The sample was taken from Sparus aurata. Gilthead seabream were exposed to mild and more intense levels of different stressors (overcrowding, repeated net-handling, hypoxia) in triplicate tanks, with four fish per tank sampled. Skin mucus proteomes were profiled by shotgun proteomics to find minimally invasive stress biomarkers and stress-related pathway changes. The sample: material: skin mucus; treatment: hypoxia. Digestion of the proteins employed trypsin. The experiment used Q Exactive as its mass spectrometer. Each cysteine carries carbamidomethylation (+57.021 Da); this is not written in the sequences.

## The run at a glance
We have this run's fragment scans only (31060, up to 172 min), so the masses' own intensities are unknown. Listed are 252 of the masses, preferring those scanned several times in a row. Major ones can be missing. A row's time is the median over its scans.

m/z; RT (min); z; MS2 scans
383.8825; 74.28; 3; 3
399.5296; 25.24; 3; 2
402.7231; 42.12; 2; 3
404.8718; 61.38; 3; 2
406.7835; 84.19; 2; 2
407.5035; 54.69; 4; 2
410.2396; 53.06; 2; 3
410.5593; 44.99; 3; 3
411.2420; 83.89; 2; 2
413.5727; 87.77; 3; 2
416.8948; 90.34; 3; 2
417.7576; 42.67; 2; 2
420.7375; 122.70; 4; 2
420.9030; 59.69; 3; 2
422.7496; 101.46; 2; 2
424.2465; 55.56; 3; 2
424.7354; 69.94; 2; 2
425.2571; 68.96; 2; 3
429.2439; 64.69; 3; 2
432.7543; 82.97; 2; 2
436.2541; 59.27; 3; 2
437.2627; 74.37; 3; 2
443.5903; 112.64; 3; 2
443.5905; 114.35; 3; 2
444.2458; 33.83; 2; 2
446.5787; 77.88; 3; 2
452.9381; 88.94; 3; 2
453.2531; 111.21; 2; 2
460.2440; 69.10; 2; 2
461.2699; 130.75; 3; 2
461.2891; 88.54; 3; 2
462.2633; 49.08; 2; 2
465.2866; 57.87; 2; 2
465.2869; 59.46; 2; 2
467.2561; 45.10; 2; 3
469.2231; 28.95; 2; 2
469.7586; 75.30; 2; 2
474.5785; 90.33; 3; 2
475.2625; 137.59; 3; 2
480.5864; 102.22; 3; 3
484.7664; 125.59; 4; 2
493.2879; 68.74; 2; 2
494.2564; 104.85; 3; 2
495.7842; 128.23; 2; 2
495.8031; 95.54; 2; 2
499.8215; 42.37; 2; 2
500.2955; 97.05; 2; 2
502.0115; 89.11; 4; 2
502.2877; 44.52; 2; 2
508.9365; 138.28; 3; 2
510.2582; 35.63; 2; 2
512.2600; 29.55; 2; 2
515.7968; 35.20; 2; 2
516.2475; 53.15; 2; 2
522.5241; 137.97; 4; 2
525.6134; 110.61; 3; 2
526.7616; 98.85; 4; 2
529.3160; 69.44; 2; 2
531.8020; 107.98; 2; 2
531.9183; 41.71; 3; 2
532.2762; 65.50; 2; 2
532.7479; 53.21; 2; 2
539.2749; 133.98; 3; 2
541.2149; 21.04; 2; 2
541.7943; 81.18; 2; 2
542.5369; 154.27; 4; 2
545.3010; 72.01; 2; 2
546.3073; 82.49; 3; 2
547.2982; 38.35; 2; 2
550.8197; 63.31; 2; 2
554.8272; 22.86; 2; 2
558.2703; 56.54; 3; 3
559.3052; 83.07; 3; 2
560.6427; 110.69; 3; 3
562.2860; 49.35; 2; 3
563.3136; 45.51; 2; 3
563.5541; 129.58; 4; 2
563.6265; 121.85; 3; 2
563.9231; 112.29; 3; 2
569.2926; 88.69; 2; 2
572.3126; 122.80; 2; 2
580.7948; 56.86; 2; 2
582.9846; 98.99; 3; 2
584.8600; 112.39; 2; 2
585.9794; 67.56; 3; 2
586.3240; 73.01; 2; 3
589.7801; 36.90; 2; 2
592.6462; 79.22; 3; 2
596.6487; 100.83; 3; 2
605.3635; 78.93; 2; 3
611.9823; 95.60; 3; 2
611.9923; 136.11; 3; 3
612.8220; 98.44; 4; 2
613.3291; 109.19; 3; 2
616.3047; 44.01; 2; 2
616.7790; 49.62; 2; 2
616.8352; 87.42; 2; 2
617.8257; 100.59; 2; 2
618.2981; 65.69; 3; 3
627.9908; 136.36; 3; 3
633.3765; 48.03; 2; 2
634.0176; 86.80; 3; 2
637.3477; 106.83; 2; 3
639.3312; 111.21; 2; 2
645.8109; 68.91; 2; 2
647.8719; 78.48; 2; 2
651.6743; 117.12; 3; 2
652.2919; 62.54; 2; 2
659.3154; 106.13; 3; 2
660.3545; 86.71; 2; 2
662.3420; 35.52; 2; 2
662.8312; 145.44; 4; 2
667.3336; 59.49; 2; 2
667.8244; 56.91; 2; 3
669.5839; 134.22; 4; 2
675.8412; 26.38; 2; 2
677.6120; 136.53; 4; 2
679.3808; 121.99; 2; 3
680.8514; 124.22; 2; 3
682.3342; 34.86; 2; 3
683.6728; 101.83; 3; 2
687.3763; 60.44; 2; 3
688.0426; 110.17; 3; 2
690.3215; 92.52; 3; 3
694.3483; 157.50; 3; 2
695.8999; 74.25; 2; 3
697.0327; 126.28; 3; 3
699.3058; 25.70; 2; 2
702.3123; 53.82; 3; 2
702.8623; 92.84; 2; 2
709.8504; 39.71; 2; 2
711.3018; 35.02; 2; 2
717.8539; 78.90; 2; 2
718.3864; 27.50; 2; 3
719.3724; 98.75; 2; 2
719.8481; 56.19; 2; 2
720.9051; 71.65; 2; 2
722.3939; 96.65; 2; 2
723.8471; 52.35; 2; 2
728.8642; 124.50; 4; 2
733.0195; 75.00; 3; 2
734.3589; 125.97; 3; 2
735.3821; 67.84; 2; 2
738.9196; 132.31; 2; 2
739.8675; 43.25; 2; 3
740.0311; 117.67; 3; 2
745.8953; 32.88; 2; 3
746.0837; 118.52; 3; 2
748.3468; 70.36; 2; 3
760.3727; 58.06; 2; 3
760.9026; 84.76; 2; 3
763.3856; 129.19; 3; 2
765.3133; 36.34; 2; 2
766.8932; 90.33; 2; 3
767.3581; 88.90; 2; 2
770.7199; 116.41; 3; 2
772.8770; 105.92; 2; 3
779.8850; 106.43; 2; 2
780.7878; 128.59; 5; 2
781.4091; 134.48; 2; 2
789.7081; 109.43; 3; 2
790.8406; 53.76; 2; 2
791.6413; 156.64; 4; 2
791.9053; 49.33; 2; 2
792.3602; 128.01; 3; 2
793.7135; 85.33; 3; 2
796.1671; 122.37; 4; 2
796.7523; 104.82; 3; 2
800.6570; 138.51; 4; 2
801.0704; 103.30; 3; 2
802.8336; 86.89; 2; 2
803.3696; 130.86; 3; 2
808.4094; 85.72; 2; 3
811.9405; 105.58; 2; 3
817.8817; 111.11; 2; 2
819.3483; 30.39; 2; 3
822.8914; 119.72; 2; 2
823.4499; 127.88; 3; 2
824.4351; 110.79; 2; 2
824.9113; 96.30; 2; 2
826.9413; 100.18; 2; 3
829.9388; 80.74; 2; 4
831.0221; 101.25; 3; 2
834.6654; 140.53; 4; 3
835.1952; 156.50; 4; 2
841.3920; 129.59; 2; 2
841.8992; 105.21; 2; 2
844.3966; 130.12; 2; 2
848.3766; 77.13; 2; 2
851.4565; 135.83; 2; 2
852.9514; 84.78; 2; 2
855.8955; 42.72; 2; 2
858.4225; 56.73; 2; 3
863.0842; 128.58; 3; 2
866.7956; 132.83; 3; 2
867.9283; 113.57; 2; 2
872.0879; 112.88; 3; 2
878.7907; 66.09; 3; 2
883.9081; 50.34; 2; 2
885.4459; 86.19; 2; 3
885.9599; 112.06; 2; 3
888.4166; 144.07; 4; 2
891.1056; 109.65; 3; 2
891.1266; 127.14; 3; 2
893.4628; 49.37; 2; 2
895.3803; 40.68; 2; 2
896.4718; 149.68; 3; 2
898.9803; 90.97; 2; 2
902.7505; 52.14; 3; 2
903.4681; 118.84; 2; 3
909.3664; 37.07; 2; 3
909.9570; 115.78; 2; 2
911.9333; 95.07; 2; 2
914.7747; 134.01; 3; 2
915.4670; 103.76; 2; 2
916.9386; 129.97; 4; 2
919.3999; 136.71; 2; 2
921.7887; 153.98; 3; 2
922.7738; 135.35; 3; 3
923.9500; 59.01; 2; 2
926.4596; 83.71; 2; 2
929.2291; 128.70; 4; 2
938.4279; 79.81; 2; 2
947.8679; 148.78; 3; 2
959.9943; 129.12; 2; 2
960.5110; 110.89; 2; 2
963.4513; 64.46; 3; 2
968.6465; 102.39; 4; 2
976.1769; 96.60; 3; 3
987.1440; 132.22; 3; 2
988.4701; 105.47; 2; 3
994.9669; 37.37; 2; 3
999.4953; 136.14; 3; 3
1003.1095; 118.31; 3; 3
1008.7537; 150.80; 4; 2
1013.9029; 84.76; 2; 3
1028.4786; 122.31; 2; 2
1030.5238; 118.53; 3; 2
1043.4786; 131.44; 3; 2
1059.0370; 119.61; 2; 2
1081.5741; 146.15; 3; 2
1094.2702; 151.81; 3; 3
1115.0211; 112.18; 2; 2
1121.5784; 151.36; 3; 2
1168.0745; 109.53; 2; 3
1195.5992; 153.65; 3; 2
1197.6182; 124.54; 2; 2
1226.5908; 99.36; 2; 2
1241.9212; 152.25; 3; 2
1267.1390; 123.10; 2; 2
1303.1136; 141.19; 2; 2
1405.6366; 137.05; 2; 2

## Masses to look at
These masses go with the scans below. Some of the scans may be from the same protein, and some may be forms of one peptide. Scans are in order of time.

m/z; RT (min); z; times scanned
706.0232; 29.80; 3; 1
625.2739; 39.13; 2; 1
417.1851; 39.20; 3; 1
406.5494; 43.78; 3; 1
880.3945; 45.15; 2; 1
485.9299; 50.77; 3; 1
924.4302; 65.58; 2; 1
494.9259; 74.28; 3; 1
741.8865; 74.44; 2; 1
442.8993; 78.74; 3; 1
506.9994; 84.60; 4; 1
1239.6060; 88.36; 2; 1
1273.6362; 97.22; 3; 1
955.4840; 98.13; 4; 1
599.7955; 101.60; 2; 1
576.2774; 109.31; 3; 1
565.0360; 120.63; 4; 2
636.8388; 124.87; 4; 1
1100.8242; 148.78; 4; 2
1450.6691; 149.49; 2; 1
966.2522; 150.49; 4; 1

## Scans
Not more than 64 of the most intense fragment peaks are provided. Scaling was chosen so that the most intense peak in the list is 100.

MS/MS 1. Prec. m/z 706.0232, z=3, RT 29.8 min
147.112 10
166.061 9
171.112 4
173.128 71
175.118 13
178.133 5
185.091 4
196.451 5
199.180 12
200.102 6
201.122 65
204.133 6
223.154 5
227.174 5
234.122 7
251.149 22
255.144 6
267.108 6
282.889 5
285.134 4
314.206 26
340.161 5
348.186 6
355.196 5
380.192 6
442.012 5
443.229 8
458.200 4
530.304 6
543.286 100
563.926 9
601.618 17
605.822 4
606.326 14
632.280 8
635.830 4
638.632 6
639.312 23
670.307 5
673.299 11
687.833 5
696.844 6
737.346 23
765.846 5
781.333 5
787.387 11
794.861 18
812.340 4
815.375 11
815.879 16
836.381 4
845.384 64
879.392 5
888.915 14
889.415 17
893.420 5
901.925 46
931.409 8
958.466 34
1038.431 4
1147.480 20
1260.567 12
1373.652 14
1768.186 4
Labelled peaks:
175.118,y(1) +R
543.286,y(5)
443.229,y(8) 2+ +RAD
673.299,y(12) 2+
737.346,y(13) 2+ +K
794.861,y(14) 2+ +D
845.384,y(15) 2+ +T
901.925,y(16) 2+ +I
601.618,y(16) 3+
958.466,y(17) 2+ +I
639.312,y(17) 3+
201.122,b(2) +TV
314.206,b(3) +I
787.387,b(14) 2+
255.144,y(2)-NH3
836.381,y(15)-H2O 2+
893.420,y(16)-NH3 2+
173.128,a(2)
185.091,internal PS
199.180,internal II-CO
227.174,internal II
458.200,internal DRAD
First choice: TVIITDKSEEDRADPSSPR
Posterior probability: 99%
Protein: Zinc finger protein 185 with LIM domain (znf185, A0A671VRK1)

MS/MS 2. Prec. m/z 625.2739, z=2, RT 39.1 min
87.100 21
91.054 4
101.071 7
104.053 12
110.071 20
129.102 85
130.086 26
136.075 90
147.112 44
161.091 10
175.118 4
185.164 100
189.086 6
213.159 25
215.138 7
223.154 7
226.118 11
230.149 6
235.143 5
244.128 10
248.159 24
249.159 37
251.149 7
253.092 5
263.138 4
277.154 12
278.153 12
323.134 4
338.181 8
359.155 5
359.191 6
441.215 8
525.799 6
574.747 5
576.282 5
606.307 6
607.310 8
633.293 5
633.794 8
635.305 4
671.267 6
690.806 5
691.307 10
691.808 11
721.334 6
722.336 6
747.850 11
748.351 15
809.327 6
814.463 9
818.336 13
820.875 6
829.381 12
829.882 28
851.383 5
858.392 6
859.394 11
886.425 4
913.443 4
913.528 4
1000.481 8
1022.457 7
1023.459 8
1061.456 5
Labelled peaks:
147.112,y(1) +K
278.153,y(2) +M
441.215,y(3) +Y
671.267,y(5) +DD
818.336,y(6) +F
1061.456,y(8) +DK
574.747,y(9) 2+ +S
189.086,b(2) +TS
809.327,b(7)
129.102,y(1)-H2O
130.086,y(1)-NH3
161.091,a(2)
104.053,imm. M
136.075,imm. Y
First choice: TSDKFDDYMK
Posterior probability: 99%
Protein: Cellular retinoic acid-binding protein 1 (H-FABP, M9P0N9)

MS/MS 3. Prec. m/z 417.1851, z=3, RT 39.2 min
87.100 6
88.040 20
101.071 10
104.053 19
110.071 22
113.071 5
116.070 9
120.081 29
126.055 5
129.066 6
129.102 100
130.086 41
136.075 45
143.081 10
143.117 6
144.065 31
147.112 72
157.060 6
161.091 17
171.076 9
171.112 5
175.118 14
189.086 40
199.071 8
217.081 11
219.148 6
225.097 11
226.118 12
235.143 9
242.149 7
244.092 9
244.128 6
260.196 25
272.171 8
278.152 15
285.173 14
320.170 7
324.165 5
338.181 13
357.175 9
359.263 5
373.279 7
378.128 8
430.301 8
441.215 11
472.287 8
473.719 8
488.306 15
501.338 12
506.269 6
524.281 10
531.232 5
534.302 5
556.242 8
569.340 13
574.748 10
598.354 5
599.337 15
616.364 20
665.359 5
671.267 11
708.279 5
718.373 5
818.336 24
Same neutral mass as scan 2, in a different charge state and at about the same time. Recurring here: scan 2's b(2), y(1), y(2), y(3), y(5), y(6) and y(9) 2+.
Labelled peaks:
147.112,y(1) +K
278.152,y(2) +M
441.215,y(3) +Y
556.242,y(4) +D
671.267,y(5) +D
818.336,y(6) +F
473.719,y(7) 2+ +K
531.232,y(8) 2+ +D
574.748,y(9) 2+ +S
189.086,b(2) +TS
129.102,y(1)-H2O
130.086,y(1)-NH3
171.076,b(2)-H2O
161.091,a(2)
378.128,internal FDD
88.040,imm. D
104.053,imm. M
120.081,imm. F
136.075,imm. Y
First choice: TSDKFDDYMK
Posterior probability: 99%
Protein: Cellular retinoic acid-binding protein 1 (H-FABP, M9P0N9)
Probable co-eluting peptide: ISHVSPEAAVLK (3+, m/z 417.58): y(2) 260.196, b(3) 338.181, y(3) 359.263, y(4) 430.301, y(5) 501.338, b(5) 524.281

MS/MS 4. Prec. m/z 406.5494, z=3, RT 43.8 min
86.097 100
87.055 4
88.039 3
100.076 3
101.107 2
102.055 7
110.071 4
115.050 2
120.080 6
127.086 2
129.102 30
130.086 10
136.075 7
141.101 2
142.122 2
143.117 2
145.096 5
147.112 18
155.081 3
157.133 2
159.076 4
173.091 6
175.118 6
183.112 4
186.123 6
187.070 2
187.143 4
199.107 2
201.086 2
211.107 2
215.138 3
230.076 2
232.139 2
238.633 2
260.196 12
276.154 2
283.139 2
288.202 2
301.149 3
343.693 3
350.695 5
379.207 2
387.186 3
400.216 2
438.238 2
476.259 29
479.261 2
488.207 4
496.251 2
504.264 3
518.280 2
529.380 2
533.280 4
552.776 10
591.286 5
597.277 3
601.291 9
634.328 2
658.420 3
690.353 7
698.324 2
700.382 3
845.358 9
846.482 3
Labelled peaks:
175.118,y(1) +R
232.139,y(2) +G
379.207,y(3) +F
476.259,y(4) +P
238.633,y(4) 2+
591.286,y(5) +D
690.353,y(6) +V
438.238,y(8) 2+ +GK
552.776,y(10) 2+ +ND
211.107,b(2)-NH3
186.123,internal GK
230.076,internal ND
301.149,internal DGK
400.216,internal DGKV
86.097,imm. L/I
87.055,imm. N
88.039,imm. D
101.107,imm. K
120.080,imm. F
First choice: LNDGKVDPFGR
Posterior probability: 90%
Other possibilities: LTRDDIEDLK, 5%
The evidence is split between these peptides.
Protein: Regucalcin (RGN, A0A671YSJ5)

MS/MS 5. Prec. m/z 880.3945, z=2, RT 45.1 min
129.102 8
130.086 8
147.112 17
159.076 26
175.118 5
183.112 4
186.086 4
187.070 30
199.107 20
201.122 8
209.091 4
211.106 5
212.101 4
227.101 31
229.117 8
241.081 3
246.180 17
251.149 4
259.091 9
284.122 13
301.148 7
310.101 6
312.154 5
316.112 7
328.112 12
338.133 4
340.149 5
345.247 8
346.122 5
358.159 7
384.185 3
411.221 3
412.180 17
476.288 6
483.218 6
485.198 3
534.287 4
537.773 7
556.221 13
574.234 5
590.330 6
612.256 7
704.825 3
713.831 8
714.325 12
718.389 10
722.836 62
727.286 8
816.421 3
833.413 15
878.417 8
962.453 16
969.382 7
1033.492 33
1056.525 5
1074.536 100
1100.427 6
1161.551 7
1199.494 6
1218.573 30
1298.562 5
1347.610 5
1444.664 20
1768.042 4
Labelled peaks:
147.112,y(1) +K
246.180,y(2) +V
345.247,y(3) +V
476.288,y(4) +M
590.330,y(5) +N
718.389,y(6) +Q
833.413,y(7) +D
962.453,y(8) +E
1033.492,y(9) +A
1161.551,y(10) +Q
1218.573,y(11) +G
1347.610,y(12) +E
1444.664,y(13) +P
722.836,y(13) 2+
187.070,b(2) +DA
316.112,b(3) +E
727.286,b(7)
129.102,y(1)-H2O
130.086,y(1)-NH3
713.831,y(13)-H2O 2+
714.325,y(13)-NH3 2+
159.076,a(2)
186.086,internal GQ
199.107,internal EP-CO
209.091,internal EP-H2O
227.101,internal EP
284.122,internal PEG
412.180,internal PEGQ
483.218,internal PEGQA
612.256,internal PEGQAE
First choice: DAEPEGQAEDQNMVVK
Posterior probability: 99%
Protein: Zinc finger protein 185 with LIM domain (znf185, A0A671VRK1)
Probable co-eluting peptide: EVEESIPVTNESQTAK (2+, m/z 880.93): b(2) 229.117, b(3) 358.159, y(5) 534.287, b(5) 574.234, y(8) 878.417, y(10) 1074.536

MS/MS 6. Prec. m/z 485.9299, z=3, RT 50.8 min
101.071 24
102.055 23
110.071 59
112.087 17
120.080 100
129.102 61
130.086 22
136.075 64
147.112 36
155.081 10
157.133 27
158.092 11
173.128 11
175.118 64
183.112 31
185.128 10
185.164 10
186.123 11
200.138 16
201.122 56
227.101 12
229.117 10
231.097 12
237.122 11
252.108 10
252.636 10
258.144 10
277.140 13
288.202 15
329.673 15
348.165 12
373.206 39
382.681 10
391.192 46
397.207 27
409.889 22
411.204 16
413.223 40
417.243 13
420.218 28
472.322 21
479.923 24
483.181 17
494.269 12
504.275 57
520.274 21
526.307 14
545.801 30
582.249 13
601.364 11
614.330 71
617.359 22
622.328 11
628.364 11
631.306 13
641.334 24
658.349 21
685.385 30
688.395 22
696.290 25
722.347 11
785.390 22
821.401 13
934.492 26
Labelled peaks:
175.118,y(1) +R
391.192,y(3) +SE
504.275,y(4) +L
617.359,y(5) +L
934.492,y(8) +PGY
545.801,y(9) 2+ +R
614.330,y(10) 2+ +H
409.889,y(10) 3+
229.117,b(2) +EV
641.334,b(11) 2+
158.092,y(1)-NH3
348.165,b(3)-H2O
252.636,b(4)-H2O 2+
329.673,b(6)-H2O 2+
821.401,b(7)-H2O
411.204,b(7)-H2O 2+
102.055,a(1)
201.122,a(2)
479.923,precursor-H2O 3+
155.081,internal PG
110.071,imm. H
112.087,imm. R-NH3
136.075,imm. Y
First choice: EVHRPGYLLSER
Posterior probability: 99%
Protein: Ezrin b (EZR, A0A671VIE1)
Probable co-eluting peptide: TEHDVNIQFPEK (3+, m/z 486.24): y(1) 147.112, b(2) 231.097, y(3) 373.206, b(4) 483.181, y(4) 520.274, b(5) 582.249, b(6) 696.290

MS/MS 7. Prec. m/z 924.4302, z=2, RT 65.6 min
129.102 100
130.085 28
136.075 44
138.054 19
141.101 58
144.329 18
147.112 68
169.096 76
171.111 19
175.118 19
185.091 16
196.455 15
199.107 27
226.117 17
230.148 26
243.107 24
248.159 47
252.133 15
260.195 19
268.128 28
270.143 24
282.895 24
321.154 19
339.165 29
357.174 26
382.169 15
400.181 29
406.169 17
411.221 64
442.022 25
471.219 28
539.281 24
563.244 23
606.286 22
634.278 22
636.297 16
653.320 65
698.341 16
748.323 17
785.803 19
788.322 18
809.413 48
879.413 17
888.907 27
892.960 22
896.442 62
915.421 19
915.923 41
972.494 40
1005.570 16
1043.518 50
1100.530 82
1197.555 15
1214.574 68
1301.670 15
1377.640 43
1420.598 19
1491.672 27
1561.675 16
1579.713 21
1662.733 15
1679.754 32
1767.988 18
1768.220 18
Labelled peaks:
147.112,y(1) +K
248.159,y(2) +T
411.221,y(3) +Y
539.281,y(4) +Q
653.320,y(5) +N
809.413,y(7) +GV
896.442,y(8) +S
1043.518,y(9) +F
1100.530,y(10) +G
1214.574,y(11) +N
1377.640,y(12) +Y
1491.672,y(13) +N
1679.754,y(15) +TS
888.907,y(16) 2+ +P
169.096,b(2) +AP
270.143,b(3) +T
357.174,b(4) +S
471.219,b(5) +N
634.278,b(6) +Y
748.323,b(7) +N
129.102,y(1)-H2O
130.085,y(1)-NH3
230.148,y(2)-H2O
636.297,y(5)-NH3
879.413,y(8)-NH3
1197.555,y(11)-NH3
1561.675,y(14)-NH3
1662.733,y(15)-NH3
252.133,b(3)-H2O
339.165,b(4)-H2O
788.322,b(8)-NH3
1420.598,b(14)-NH3
141.101,a(2)
606.286,a(6)
915.421,precursor-H2O 2+
915.923,precursor-NH3 2+
171.111,internal PT-CO
199.107,internal PT
243.107,internal NQ
400.181,internal PTSN
406.169,internal NQY
563.244,internal PTSNY
136.075,imm. Y
First choice: APTSNYNGFSGVNQYTK
Posterior probability: 99%
Protein: Zinc finger protein 185 with LIM domain (znf185, A0A671VRK1)

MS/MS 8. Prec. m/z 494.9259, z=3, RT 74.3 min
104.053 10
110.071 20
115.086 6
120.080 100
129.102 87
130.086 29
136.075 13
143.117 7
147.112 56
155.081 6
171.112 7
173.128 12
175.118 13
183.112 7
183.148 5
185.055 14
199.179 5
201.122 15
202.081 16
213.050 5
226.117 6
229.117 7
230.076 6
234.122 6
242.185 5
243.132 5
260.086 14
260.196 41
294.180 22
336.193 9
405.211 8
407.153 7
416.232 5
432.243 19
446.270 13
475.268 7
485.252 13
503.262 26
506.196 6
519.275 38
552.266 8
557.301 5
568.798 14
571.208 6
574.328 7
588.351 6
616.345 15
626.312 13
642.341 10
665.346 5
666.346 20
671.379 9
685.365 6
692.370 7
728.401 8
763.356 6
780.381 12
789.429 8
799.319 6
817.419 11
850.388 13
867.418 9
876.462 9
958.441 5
Labelled peaks:
147.112,y(1) +K
260.196,y(2) +I
432.243,y(4) +GD
519.275,y(5) +S
666.346,y(6) +F
780.381,y(7) +N
867.418,y(8) +S
416.232,b(4)
503.262,b(5) +S
616.345,b(6) +I
817.419,b(8) +SN
129.102,y(1)-H2O
130.086,y(1)-NH3
242.185,y(2)-H2O
763.356,y(7)-NH3
850.388,y(8)-NH3
485.252,b(5)-H2O
243.132,b(5)-H2O 2+
685.365,b(7)-H2O
475.268,a(5)
588.351,a(6)
789.429,a(8)
173.128,internal SI-CO
183.112,internal SI-H2O
201.122,internal SI
202.081,internal SN
229.117,internal DI
260.086,internal SGD
407.153,internal FSGD
104.053,imm. M
120.080,imm. F
First choice: KVGMSISNFSGDIK
Posterior probability: 99%
Protein: Plastin-3 (LOC115568982, A0A671WPF7)

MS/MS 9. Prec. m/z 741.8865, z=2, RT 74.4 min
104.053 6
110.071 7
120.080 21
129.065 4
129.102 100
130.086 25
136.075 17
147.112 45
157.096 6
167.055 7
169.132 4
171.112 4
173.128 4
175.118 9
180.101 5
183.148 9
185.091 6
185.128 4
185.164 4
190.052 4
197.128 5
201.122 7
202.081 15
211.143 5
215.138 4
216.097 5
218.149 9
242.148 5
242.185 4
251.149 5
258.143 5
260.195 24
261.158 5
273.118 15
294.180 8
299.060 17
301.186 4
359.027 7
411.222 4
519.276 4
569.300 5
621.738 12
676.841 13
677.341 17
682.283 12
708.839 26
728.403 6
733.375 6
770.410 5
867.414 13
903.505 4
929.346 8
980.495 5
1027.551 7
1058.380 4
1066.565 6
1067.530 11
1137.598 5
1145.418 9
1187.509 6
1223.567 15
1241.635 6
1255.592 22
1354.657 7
The same neutral mass as scan 8, at another charge and at about the same time. Recurring here: that scan's y(1), y(2), y(5) and y(8).
Labelled peaks:
147.112,y(1) +K
260.195,y(2) +I
519.276,y(5) +SGD
867.414,y(8) +SNF
980.495,y(9) +I
1067.530,y(10) +S
1255.592,y(12) +GM
1354.657,y(13) +V
1223.567,b(12)
129.102,y(1)-H2O
130.086,y(1)-NH3
242.185,y(2)-H2O
211.143,b(2)-NH3
104.053,imm. M
120.080,imm. F
First choice: KVGMSISNFSGDIK
Posterior probability: 99%
Protein: Plastin-3 (LOC115568982, A0A671WPF7)

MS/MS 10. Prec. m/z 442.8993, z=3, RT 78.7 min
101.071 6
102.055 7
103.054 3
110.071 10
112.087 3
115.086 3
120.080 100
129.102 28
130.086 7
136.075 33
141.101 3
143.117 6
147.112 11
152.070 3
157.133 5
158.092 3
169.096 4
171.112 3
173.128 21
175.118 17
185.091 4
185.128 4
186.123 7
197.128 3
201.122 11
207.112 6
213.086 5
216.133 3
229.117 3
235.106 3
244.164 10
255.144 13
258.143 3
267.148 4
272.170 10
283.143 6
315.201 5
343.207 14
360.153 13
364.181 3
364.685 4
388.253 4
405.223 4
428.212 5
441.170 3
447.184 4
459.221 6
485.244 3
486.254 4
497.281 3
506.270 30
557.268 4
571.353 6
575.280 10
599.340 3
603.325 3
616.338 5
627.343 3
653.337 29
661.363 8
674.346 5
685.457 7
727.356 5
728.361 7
Labelled peaks:
175.118,y(1) +R
272.170,y(2) +P
343.207,y(3) +A
506.270,y(4) +Y
653.337,y(5) +F
216.133,b(2) +KS
428.212,b(4) +PD
575.280,b(5) +F
674.346,b(6) +V
158.092,y(1)-NH3
255.144,y(2)-NH3
557.268,b(5)-H2O
141.101,internal AP-CO
169.096,internal AP
185.091,internal SP
207.112,internal YA-CO
213.086,internal PD
235.106,internal YA
360.153,internal PDF
447.184,internal SPDF
459.221,internal PDFV
112.087,imm. R-NH3
120.080,imm. F
136.075,imm. Y
First choice: KSPDFVFYAPR
Posterior probability: 99%
Protein: Ezrin b (EZR, A0A671VIE1)

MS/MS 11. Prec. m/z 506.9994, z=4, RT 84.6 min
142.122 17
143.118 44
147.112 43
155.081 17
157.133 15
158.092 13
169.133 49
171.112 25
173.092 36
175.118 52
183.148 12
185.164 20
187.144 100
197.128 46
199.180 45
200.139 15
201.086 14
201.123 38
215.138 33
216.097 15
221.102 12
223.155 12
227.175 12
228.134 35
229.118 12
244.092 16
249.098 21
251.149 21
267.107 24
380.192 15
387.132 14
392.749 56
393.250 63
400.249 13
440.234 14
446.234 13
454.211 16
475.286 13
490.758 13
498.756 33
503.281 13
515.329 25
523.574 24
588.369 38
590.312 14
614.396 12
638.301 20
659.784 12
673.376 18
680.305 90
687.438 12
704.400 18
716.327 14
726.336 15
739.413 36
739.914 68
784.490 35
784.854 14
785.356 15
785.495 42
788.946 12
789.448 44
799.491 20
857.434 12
Labelled peaks:
147.112,y(1) +K
454.211,y(3) +CF
680.305,y(5) +PE
659.784,y(10) 2+
716.327,y(11) 2+ +L
784.854,y(12) 2+ +H
523.574,y(12) 3+
215.138,b(2) +IT
197.128,b(2)-H2O
187.144,a(2)
380.192,internal IEH
387.132,internal PEC
785.356,y(12) 2+ 13C
First choice: ITIEHLNINCHPECFK
Posterior probability: 90%
Protein: Zinc finger protein 185 with LIM domain (znf185, A0A671VRK1)

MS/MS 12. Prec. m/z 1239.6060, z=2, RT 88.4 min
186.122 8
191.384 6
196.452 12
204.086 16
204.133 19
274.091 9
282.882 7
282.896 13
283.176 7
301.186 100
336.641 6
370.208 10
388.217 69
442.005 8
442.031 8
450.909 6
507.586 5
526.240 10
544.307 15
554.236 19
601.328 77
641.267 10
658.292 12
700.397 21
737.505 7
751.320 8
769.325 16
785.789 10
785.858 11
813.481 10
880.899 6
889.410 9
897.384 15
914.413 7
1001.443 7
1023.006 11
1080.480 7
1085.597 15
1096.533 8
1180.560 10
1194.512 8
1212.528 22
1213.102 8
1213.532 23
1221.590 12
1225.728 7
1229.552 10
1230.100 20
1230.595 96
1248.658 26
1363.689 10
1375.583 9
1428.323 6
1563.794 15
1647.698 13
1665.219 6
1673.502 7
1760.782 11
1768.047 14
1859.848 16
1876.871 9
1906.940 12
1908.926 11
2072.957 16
Labelled peaks:
204.133,y(2) +GK
301.186,y(3) +P
388.217,y(4) +S
544.307,y(6) +GV
601.328,y(7) +G
700.397,y(8) +V
813.481,y(9) +L
1085.597,y(12) +GSQ
1248.658,y(13) +Y
1363.689,y(14) +D
1563.794,y(16) +SL
1906.940,y(19) +SQQ
658.292,b(6)
914.413,b(8) +QQ
1001.443,b(9) +S
1229.552,b(11) +LD
889.410,b(16) 2+
1876.871,b(17) +V
186.122,y(2)-H2O
283.176,y(3)-H2O
370.208,y(4)-H2O
554.236,b(5)-NH3
641.267,b(6)-NH3
769.325,b(7)-NH3
897.384,b(8)-NH3
1212.528,b(11)-NH3
1375.583,b(12)-NH3
1647.698,b(15)-NH3
1760.782,b(16)-NH3
880.899,b(16)-NH3 2+
1859.848,b(17)-NH3
2072.957,b(20)-NH3
1230.100,precursor-H2O 2+
1230.595,precursor-NH3 2+
1213.532,b(11)-NH3 13C
First choice: QGTFHSQQSLDYGSQLVGGVSPGK at M+1
Posterior probability: 99%
Protein: Succinate--CoA ligase [ADP/GDP-forming] subunit alpha, mitochondrial (SUCLG1, A0A671X1X7)

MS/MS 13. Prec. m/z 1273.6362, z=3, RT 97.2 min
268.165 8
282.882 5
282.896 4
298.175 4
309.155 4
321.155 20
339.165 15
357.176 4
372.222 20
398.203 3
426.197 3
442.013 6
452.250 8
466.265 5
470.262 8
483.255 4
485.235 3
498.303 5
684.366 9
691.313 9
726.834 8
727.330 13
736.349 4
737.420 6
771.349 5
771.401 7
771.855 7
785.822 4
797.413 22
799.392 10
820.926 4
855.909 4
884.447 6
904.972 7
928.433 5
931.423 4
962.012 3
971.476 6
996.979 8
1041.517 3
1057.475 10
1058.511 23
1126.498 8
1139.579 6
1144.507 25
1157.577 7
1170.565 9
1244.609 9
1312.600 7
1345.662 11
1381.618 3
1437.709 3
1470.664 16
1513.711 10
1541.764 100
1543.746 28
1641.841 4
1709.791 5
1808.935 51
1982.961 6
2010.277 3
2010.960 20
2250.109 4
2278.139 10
Labelled peaks:
372.222,y(3) +PQK
797.413,y(7)
884.447,y(8) +S
971.476,y(9) +S
1058.511,y(10) +S
1157.577,y(11) +V
1244.609,y(12) +S
1345.662,y(13) +T
1541.764,y(15) +PV
771.401,y(15) 2+
820.926,y(16) 2+ +V
1808.935,y(18) +PA
904.972,y(18) 2+
498.303,b(4)
684.366,b(6) +AD
799.392,b(7) +D
928.433,b(8) +E
1057.475,b(9) +E
1144.507,b(10) +S
1312.600,b(12) +PA
1470.664,b(14) +SA
771.349,b(15) 2+ +A
1709.791,b(17) +PA
2010.960,b(20) +STL
2278.139,b(23) +PAV
483.255,y(4)-H2O
1437.709,y(30)-NH3 2+
1126.498,b(10)-H2O
1381.618,b(13)-H2O
691.313,b(13)-H2O 2+
726.834,b(14)-H2O 2+
727.330,b(14)-NH3 2+
996.979,b(20)-H2O 2+
1982.961,a(20)
2250.109,a(23)
268.165,internal PAV
298.175,internal PVT
357.176,internal PAST
398.203,internal PASAA
426.197,internal PQAE
470.262,internal PASTL
771.855,b(15) 2+ 13C
First choice: RVEIADDEESPASAAPASTLPAVPVTSVSSSPQAEPQK
Posterior probability: 99%
Protein: Zinc finger protein 185 with LIM domain (znf185, A0A671VRK1)

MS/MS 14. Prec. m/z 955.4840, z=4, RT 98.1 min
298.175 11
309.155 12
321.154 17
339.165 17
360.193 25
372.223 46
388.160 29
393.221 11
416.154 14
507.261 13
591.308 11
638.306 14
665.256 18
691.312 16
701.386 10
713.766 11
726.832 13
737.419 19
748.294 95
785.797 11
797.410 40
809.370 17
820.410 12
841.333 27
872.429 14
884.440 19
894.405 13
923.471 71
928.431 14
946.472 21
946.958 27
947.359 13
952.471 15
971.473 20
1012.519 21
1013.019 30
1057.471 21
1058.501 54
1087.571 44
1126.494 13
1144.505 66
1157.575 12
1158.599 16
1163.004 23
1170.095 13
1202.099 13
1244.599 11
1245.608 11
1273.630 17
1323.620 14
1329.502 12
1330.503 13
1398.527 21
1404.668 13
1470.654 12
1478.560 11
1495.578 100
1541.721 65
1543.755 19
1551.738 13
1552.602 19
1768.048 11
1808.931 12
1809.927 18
Same neutral mass as scan 13, in a different charge state. Recurring here: scan 13's y(3), y(7), y(8), y(9), y(10), y(11), y(12) and y(18).
Labelled peaks:
372.223,y(3) +PQK
797.410,y(7)
884.440,y(8) +S
971.473,y(9) +S
1058.501,y(10) +S
1157.575,y(11) +V
1244.599,y(12) +S
1808.931,y(18)
928.431,b(8)
1057.471,b(9) +E
1144.505,b(10) +S
1470.654,b(14)
1126.494,b(10)-H2O
691.312,b(13)-H2O 2+
726.832,b(14)-H2O 2+
1551.738,b(32)-NH3 2+
1273.630,precursor 3+
298.175,internal PVT
1245.608,y(12) 13C
1809.927,y(18) 13C
First choice: RVEIADDEESPASAAPASTLPAVPVTSVSSSPQAEPQK
Posterior probability: 90%
Protein: Zinc finger protein 185 with LIM domain (znf185, A0A671VRK1)

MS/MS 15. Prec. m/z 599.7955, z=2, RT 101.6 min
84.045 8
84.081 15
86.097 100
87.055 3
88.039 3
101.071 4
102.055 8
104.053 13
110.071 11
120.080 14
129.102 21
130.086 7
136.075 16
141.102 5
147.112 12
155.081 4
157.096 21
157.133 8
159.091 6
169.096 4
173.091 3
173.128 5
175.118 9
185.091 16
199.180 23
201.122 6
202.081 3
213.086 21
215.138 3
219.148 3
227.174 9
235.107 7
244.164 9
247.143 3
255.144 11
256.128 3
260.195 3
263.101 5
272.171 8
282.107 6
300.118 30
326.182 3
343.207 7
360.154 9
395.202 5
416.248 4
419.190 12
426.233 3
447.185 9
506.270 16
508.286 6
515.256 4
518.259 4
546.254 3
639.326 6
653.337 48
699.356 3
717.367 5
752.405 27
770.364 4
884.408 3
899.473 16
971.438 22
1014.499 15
Compared with scan 10, this peptide measures about 128.10 Da lighter. Shared peaks include scan 10's y(1), y(2), y(3), y(4) and y(5). Shifted by that mass: that scan's b(4) to 300.118 (b(3) here), b(5) to 447.185 (b(4) here), b(6) to 546.254 (b(5) here).
Labelled peaks:
175.118,y(1) +R
272.171,y(2) +P
343.207,y(3) +A
506.270,y(4) +Y
653.337,y(5) +F
752.405,y(6) +V
899.473,y(7) +F
1014.499,y(8) +D
185.091,b(2) +SP
300.118,b(3) +D
447.185,b(4) +F
546.254,b(5) +V
255.144,y(2)-NH3
326.182,y(3)-NH3
282.107,b(3)-H2O
157.096,a(2)
419.190,a(4)
518.259,a(5)
360.154,internal PDF
88.039,imm. D
120.080,imm. F
136.075,imm. Y
First choice: SPDFVFYAPR
Posterior probability: 99%
Protein: Ezrin b (EZR, A0A671VIE1)
Probable co-eluting peptide: LLSNMMLGYR (2+, m/z 599.31): b(2) 227.174, y(3) 395.202, y(4) 508.286, y(5) 639.326, y(6) 770.364, y(7) 884.408, y(8) 971.438

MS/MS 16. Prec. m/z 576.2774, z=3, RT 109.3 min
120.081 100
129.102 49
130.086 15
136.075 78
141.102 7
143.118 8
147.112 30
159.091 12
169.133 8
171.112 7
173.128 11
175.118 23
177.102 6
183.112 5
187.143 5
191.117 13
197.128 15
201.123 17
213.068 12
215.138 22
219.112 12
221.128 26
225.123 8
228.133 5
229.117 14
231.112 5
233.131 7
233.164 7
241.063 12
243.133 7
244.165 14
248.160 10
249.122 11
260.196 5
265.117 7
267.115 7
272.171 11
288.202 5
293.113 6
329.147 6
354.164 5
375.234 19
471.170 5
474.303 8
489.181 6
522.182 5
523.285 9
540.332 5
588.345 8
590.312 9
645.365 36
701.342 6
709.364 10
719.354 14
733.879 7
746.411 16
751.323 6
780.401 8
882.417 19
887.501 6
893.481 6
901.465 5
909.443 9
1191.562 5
Labelled peaks:
147.112,y(1) +K
248.160,y(2) +T
590.312,y(5) +NDL
719.354,y(6) +E
882.417,y(7) +Y
229.117,b(2) +VE
129.102,y(1)-H2O
130.086,y(1)-NH3
701.342,y(6)-H2O
201.123,a(2)
522.182,internal YEND
136.075,imm. Y
First choice: VEVDMTGLYENDLTK
Posterior probability: 90%
Protein: Plastin-3 (LOC115568982, A0A671WPF7)

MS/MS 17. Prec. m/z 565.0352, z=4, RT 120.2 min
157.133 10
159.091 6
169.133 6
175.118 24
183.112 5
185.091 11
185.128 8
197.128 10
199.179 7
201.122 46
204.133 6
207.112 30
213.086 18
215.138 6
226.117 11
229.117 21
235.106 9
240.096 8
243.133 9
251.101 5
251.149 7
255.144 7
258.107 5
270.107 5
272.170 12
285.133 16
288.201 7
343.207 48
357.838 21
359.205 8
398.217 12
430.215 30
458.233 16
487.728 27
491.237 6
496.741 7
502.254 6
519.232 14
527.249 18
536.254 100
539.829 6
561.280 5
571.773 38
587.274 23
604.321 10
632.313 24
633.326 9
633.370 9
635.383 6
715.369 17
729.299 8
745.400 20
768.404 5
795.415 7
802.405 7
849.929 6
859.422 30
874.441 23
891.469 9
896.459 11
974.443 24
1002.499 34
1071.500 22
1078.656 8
Labelled peaks:
175.118,y(1) +R
272.170,y(2) +P
343.207,y(3) +A
458.233,y(4) +D
587.274,y(5) +E
715.369,y(6) +K
802.405,y(7) +S
859.422,y(8) +G
430.215,y(8) 2+
974.443,y(9) +D
487.728,y(9) 2+
1071.500,y(10) +P
536.254,y(10) 2+
357.838,y(10) 3+
571.773,y(11) 2+ +A
235.106,b(2) +AY
519.232,b(4) +FH
632.313,b(5) +L
745.400,b(6) +L
874.441,b(7) +E
1002.499,b(8) +Q
255.144,y(2)-NH3
285.133,y(5)-H2O 2+
527.249,y(10)-H2O 2+
207.112,a(2)
491.237,a(4)
604.321,a(5)
157.133,internal IA-CO
185.091,internal PD-CO
185.128,internal IA
213.086,internal PD
215.138,internal LE-CO
240.096,internal EQ-H2O
243.133,internal LE
251.149,internal HL
258.107,internal EQ
270.107,internal PDG
398.217,internal FHL
561.280,internal YFHL
First choice: AYFHLLEQIAPDGSKEDAPR
Posterior probability: 99%
Protein: Plastin-3 (LOC115568982, A0A671WPF7)

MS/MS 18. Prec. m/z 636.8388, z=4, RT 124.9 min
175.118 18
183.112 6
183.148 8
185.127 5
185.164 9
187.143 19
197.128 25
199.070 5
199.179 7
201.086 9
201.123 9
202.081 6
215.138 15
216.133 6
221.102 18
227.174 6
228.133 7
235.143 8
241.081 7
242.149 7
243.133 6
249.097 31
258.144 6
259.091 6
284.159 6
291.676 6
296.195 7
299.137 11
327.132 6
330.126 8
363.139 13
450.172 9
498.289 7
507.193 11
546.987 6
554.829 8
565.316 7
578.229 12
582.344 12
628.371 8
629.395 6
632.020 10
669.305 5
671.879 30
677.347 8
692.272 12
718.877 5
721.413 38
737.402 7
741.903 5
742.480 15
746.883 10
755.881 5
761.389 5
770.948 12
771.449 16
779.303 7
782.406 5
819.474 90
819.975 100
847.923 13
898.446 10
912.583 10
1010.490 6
Labelled peaks:
175.118,y(1) +R
582.344,y(5)
291.676,y(5) 2+
498.289,y(10) 2+
554.829,y(11) 2+ +I
671.879,y(13) 2+ +SF
721.413,y(14) 2+ +V
770.948,y(15) 2+ +V
819.474,y(16) 2+ +P
249.097,b(2) +[Gln->pyro-Glu]-QH
363.139,b(3) +N
450.172,b(4) +S
507.193,b(5) +G
578.229,b(6) +A
692.272,b(7) +N
779.303,b(8) +S
565.316,y(5)-NH3
737.402,y(7)-NH3
221.102,a(2)
185.127,internal IA
187.143,internal LT-CO
197.128,internal PV
202.081,internal NS
215.138,internal LT
216.133,internal SK
242.149,internal IAG
296.195,internal PVV
771.449,y(15) 2+ 13C
819.975,y(16) 2+ 13C
First choice: [Gln->pyro-Glu]-QHNSGANSKPVVSFIAGLTAPPGRR
Posterior probability: 99%
Protein: Succinate--CoA ligase [ADP/GDP-forming] subunit alpha, mitochondrial (SUCLG1, A0A671X1X7)

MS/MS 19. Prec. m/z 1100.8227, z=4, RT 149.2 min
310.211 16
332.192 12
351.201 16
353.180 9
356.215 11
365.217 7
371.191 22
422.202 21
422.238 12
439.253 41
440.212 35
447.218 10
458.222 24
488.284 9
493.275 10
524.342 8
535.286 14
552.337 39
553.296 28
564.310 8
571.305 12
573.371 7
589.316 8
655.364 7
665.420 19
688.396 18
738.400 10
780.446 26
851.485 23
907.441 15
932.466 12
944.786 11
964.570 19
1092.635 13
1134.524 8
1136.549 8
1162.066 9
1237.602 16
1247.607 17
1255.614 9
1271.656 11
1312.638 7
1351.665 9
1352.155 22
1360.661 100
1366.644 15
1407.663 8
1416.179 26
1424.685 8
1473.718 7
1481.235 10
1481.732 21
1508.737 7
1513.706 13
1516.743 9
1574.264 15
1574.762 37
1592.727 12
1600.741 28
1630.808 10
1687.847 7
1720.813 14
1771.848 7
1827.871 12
Labelled peaks:
332.192,y(3) +NAK
447.218,y(4) +D
688.396,y(6) +KL
932.466,y(8) +ED
1134.524,y(10) +SD
1247.607,y(11) +L
1592.727,y(14) +TED
1720.813,y(15) +K
1162.066,y(20) 2+
1360.661,y(24) 2+
907.441,y(24) 3+
1424.685,y(25) 2+ +Q
1481.235,y(26) 2+ +L
1516.743,y(27) 2+ +A
1574.264,y(28) 2+ +D
1630.808,y(29) 2+ +I
589.316,b(6)
1351.665,y(24)-H2O 2+
1352.155,y(24)-NH3 2+
1416.179,y(25)-NH3 2+
371.191,b(4)-H2O
458.222,b(5)-H2O
571.305,b(6)-H2O
310.211,internal IPV
356.215,internal LEL
439.253,internal PVLE
552.337,internal PVLEL
665.420,internal PVLELI
1481.732,y(26) 2+ 13C
1574.762,y(28) 2+ 13C
First choice: SISTSIPVLELIDALQPNSVNFELVKTEDLSDEDKLDNAK
Posterior probability: 90%
Protein: Plastin-3 (LOC115568982, A0A671WPF7)

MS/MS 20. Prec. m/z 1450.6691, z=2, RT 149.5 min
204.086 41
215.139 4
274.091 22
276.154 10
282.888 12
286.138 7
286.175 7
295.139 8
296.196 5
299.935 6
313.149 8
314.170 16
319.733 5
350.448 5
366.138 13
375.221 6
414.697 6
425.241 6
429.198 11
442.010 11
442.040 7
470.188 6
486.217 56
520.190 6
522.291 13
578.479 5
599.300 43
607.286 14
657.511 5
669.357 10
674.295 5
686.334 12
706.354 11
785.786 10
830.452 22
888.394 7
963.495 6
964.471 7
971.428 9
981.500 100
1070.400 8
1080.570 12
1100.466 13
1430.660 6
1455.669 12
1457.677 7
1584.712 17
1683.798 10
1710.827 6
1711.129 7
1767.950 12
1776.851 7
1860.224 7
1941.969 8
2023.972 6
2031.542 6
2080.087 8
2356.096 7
Labelled peaks:
276.154,y(2) +EK
375.221,y(3) +V
522.291,y(4) +F
669.357,y(5) +F
981.500,y(8) +PSQ
1080.570,y(9) +V
1455.669,y(12) +MED
1584.712,y(13) +E
1683.798,y(14) +V
314.170,b(3) +[Acetyl]-TAV
429.198,b(4) +D
486.217,b(5) +G
599.300,b(6) +L
686.334,b(7) +S
888.394,b(9) +DS
963.495,y(8)-H2O
964.471,y(8)-NH3
971.428,b(10)-H2O
1100.466,b(11)-H2O
286.175,a(3)
286.138,internal AVD
295.139,internal PSQ-H2O
313.149,internal PSQ
607.286,internal PSQFF
706.354,internal PSQFFV
First choice: [Acetyl]-TAVDGLSDSTEVVEMEDVPSQFFVEK
Posterior probability: 99%
Protein: dipeptidyl-peptidase IV (DPP9, A0A671ULT1)

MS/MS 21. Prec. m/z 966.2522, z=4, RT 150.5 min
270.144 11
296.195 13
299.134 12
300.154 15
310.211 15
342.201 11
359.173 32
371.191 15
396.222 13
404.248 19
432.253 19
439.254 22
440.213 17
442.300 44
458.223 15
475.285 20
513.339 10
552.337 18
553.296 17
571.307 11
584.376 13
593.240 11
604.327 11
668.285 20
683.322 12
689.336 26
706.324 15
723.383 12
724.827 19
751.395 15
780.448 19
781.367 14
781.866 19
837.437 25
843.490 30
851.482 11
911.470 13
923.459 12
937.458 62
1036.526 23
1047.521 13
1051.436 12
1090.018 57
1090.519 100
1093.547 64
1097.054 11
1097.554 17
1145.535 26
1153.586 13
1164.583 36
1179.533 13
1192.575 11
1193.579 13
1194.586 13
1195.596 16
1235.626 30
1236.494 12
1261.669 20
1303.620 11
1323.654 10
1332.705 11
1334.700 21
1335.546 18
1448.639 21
Labelled peaks:
593.240,y(5)
706.324,y(6) +L
1051.436,y(9) +TED
1179.533,y(10) +K
1090.018,y(19) 2+
1303.620,y(23) 2+
1145.535,y(20)-NH3 2+
270.144,b(3)-H2O
371.191,b(4)-H2O
458.223,b(5)-H2O
571.307,b(6)-H2O
1090.519,y(19) 2+ 13C
First choice: SISTSIPVLELIDALQPNSVNFELVKTEDLSDEDK at M+3
Posterior probability: 60%
Other possibilities: other, 40%
Protein: Plastin-3 (LOC115568982, A0A671WPF7), if the peptide is right

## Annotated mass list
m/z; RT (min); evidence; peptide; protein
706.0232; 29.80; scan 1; TVIITDKSEEDRADPSSPR; znf185
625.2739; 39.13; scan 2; TSDKFDDYMK; H-FABP
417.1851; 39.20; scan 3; TSDKFDDYMK; H-FABP
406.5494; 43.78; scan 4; LNDGKVDPFGR; RGN
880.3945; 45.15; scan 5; DAEPEGQAEDQNMVVK; znf185
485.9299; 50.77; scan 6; EVHRPGYLLSER; EZR
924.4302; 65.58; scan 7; APTSNYNGFSGVNQYTK; znf185
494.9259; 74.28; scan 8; KVGMSISNFSGDIK; Plastin-3 (A0A671WPF7)
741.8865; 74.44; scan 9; KVGMSISNFSGDIK; Plastin-3 (A0A671WPF7)
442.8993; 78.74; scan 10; KSPDFVFYAPR; EZR
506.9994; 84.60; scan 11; ITIEHLNINCHPECFK; znf185
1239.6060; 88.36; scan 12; QGTFHSQQSLDYGSQLVGGVSPGK at M+1; SUCLG1
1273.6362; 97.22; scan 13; RVEIADDEESPASAAPASTLPAVPVTSVSSSPQAEPQK; znf185
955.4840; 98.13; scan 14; RVEIADDEESPASAAPASTLPAVPVTSVSSSPQAEPQK; znf185
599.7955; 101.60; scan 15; SPDFVFYAPR; EZR
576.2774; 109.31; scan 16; VEVDMTGLYENDLTK; Plastin-3 (A0A671WPF7)
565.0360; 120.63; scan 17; AYFHLLEQIAPDGSKEDAPR; Plastin-3 (A0A671WPF7)
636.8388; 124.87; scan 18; [Gln->pyro-Glu]-QHNSGANSKPVVSFIAGLTAPPGRR; SUCLG1
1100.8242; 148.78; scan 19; SISTSIPVLELIDALQPNSVNFELVKTEDLSDEDKLDNAK; Plastin-3 (A0A671WPF7)
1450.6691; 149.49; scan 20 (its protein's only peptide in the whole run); [Acetyl]-TAVDGLSDSTEVVEMEDVPSQFFVEK; DPP9 (rests on one peptide)
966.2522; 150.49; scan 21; SISTSIPVLELIDALQPNSVNFELVKTEDLSDEDK at M+3 (uncertain); Plastin-3 (A0A671WPF7), if the peptide is right

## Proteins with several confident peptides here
- Scans 1, 5, 7, 11, 13 and 14: 5 peptides of Zinc finger protein 185 with LIM domain (znf185, A0A671VRK1). These scans cover residues 96-112, 187-224, 794-812, 918-933 and 1091-1106 of its 1139 residues.
- Scans 6, 10 and 15: 3 peptides of Ezrin b (EZR, A0A671VIE1). These scans cover residues 213-224 and 336-346 of its 658 residues.
- Scans 8, 9, 16, 17 and 19: 4 peptides of Plastin-3 (LOC115568982, A0A671WPF7). These scans cover residues 261-274, 285-319 and 530-569 of its 612 residues. Scan 21 may belong here too.
- Scans 12 and 18: 2 peptides of Succinate--CoA ligase [ADP/GDP-forming] subunit alpha, mitochondrial (SUCLG1, A0A671X1X7). These scans cover residues 51-74 and 256-280 of its 349 residues.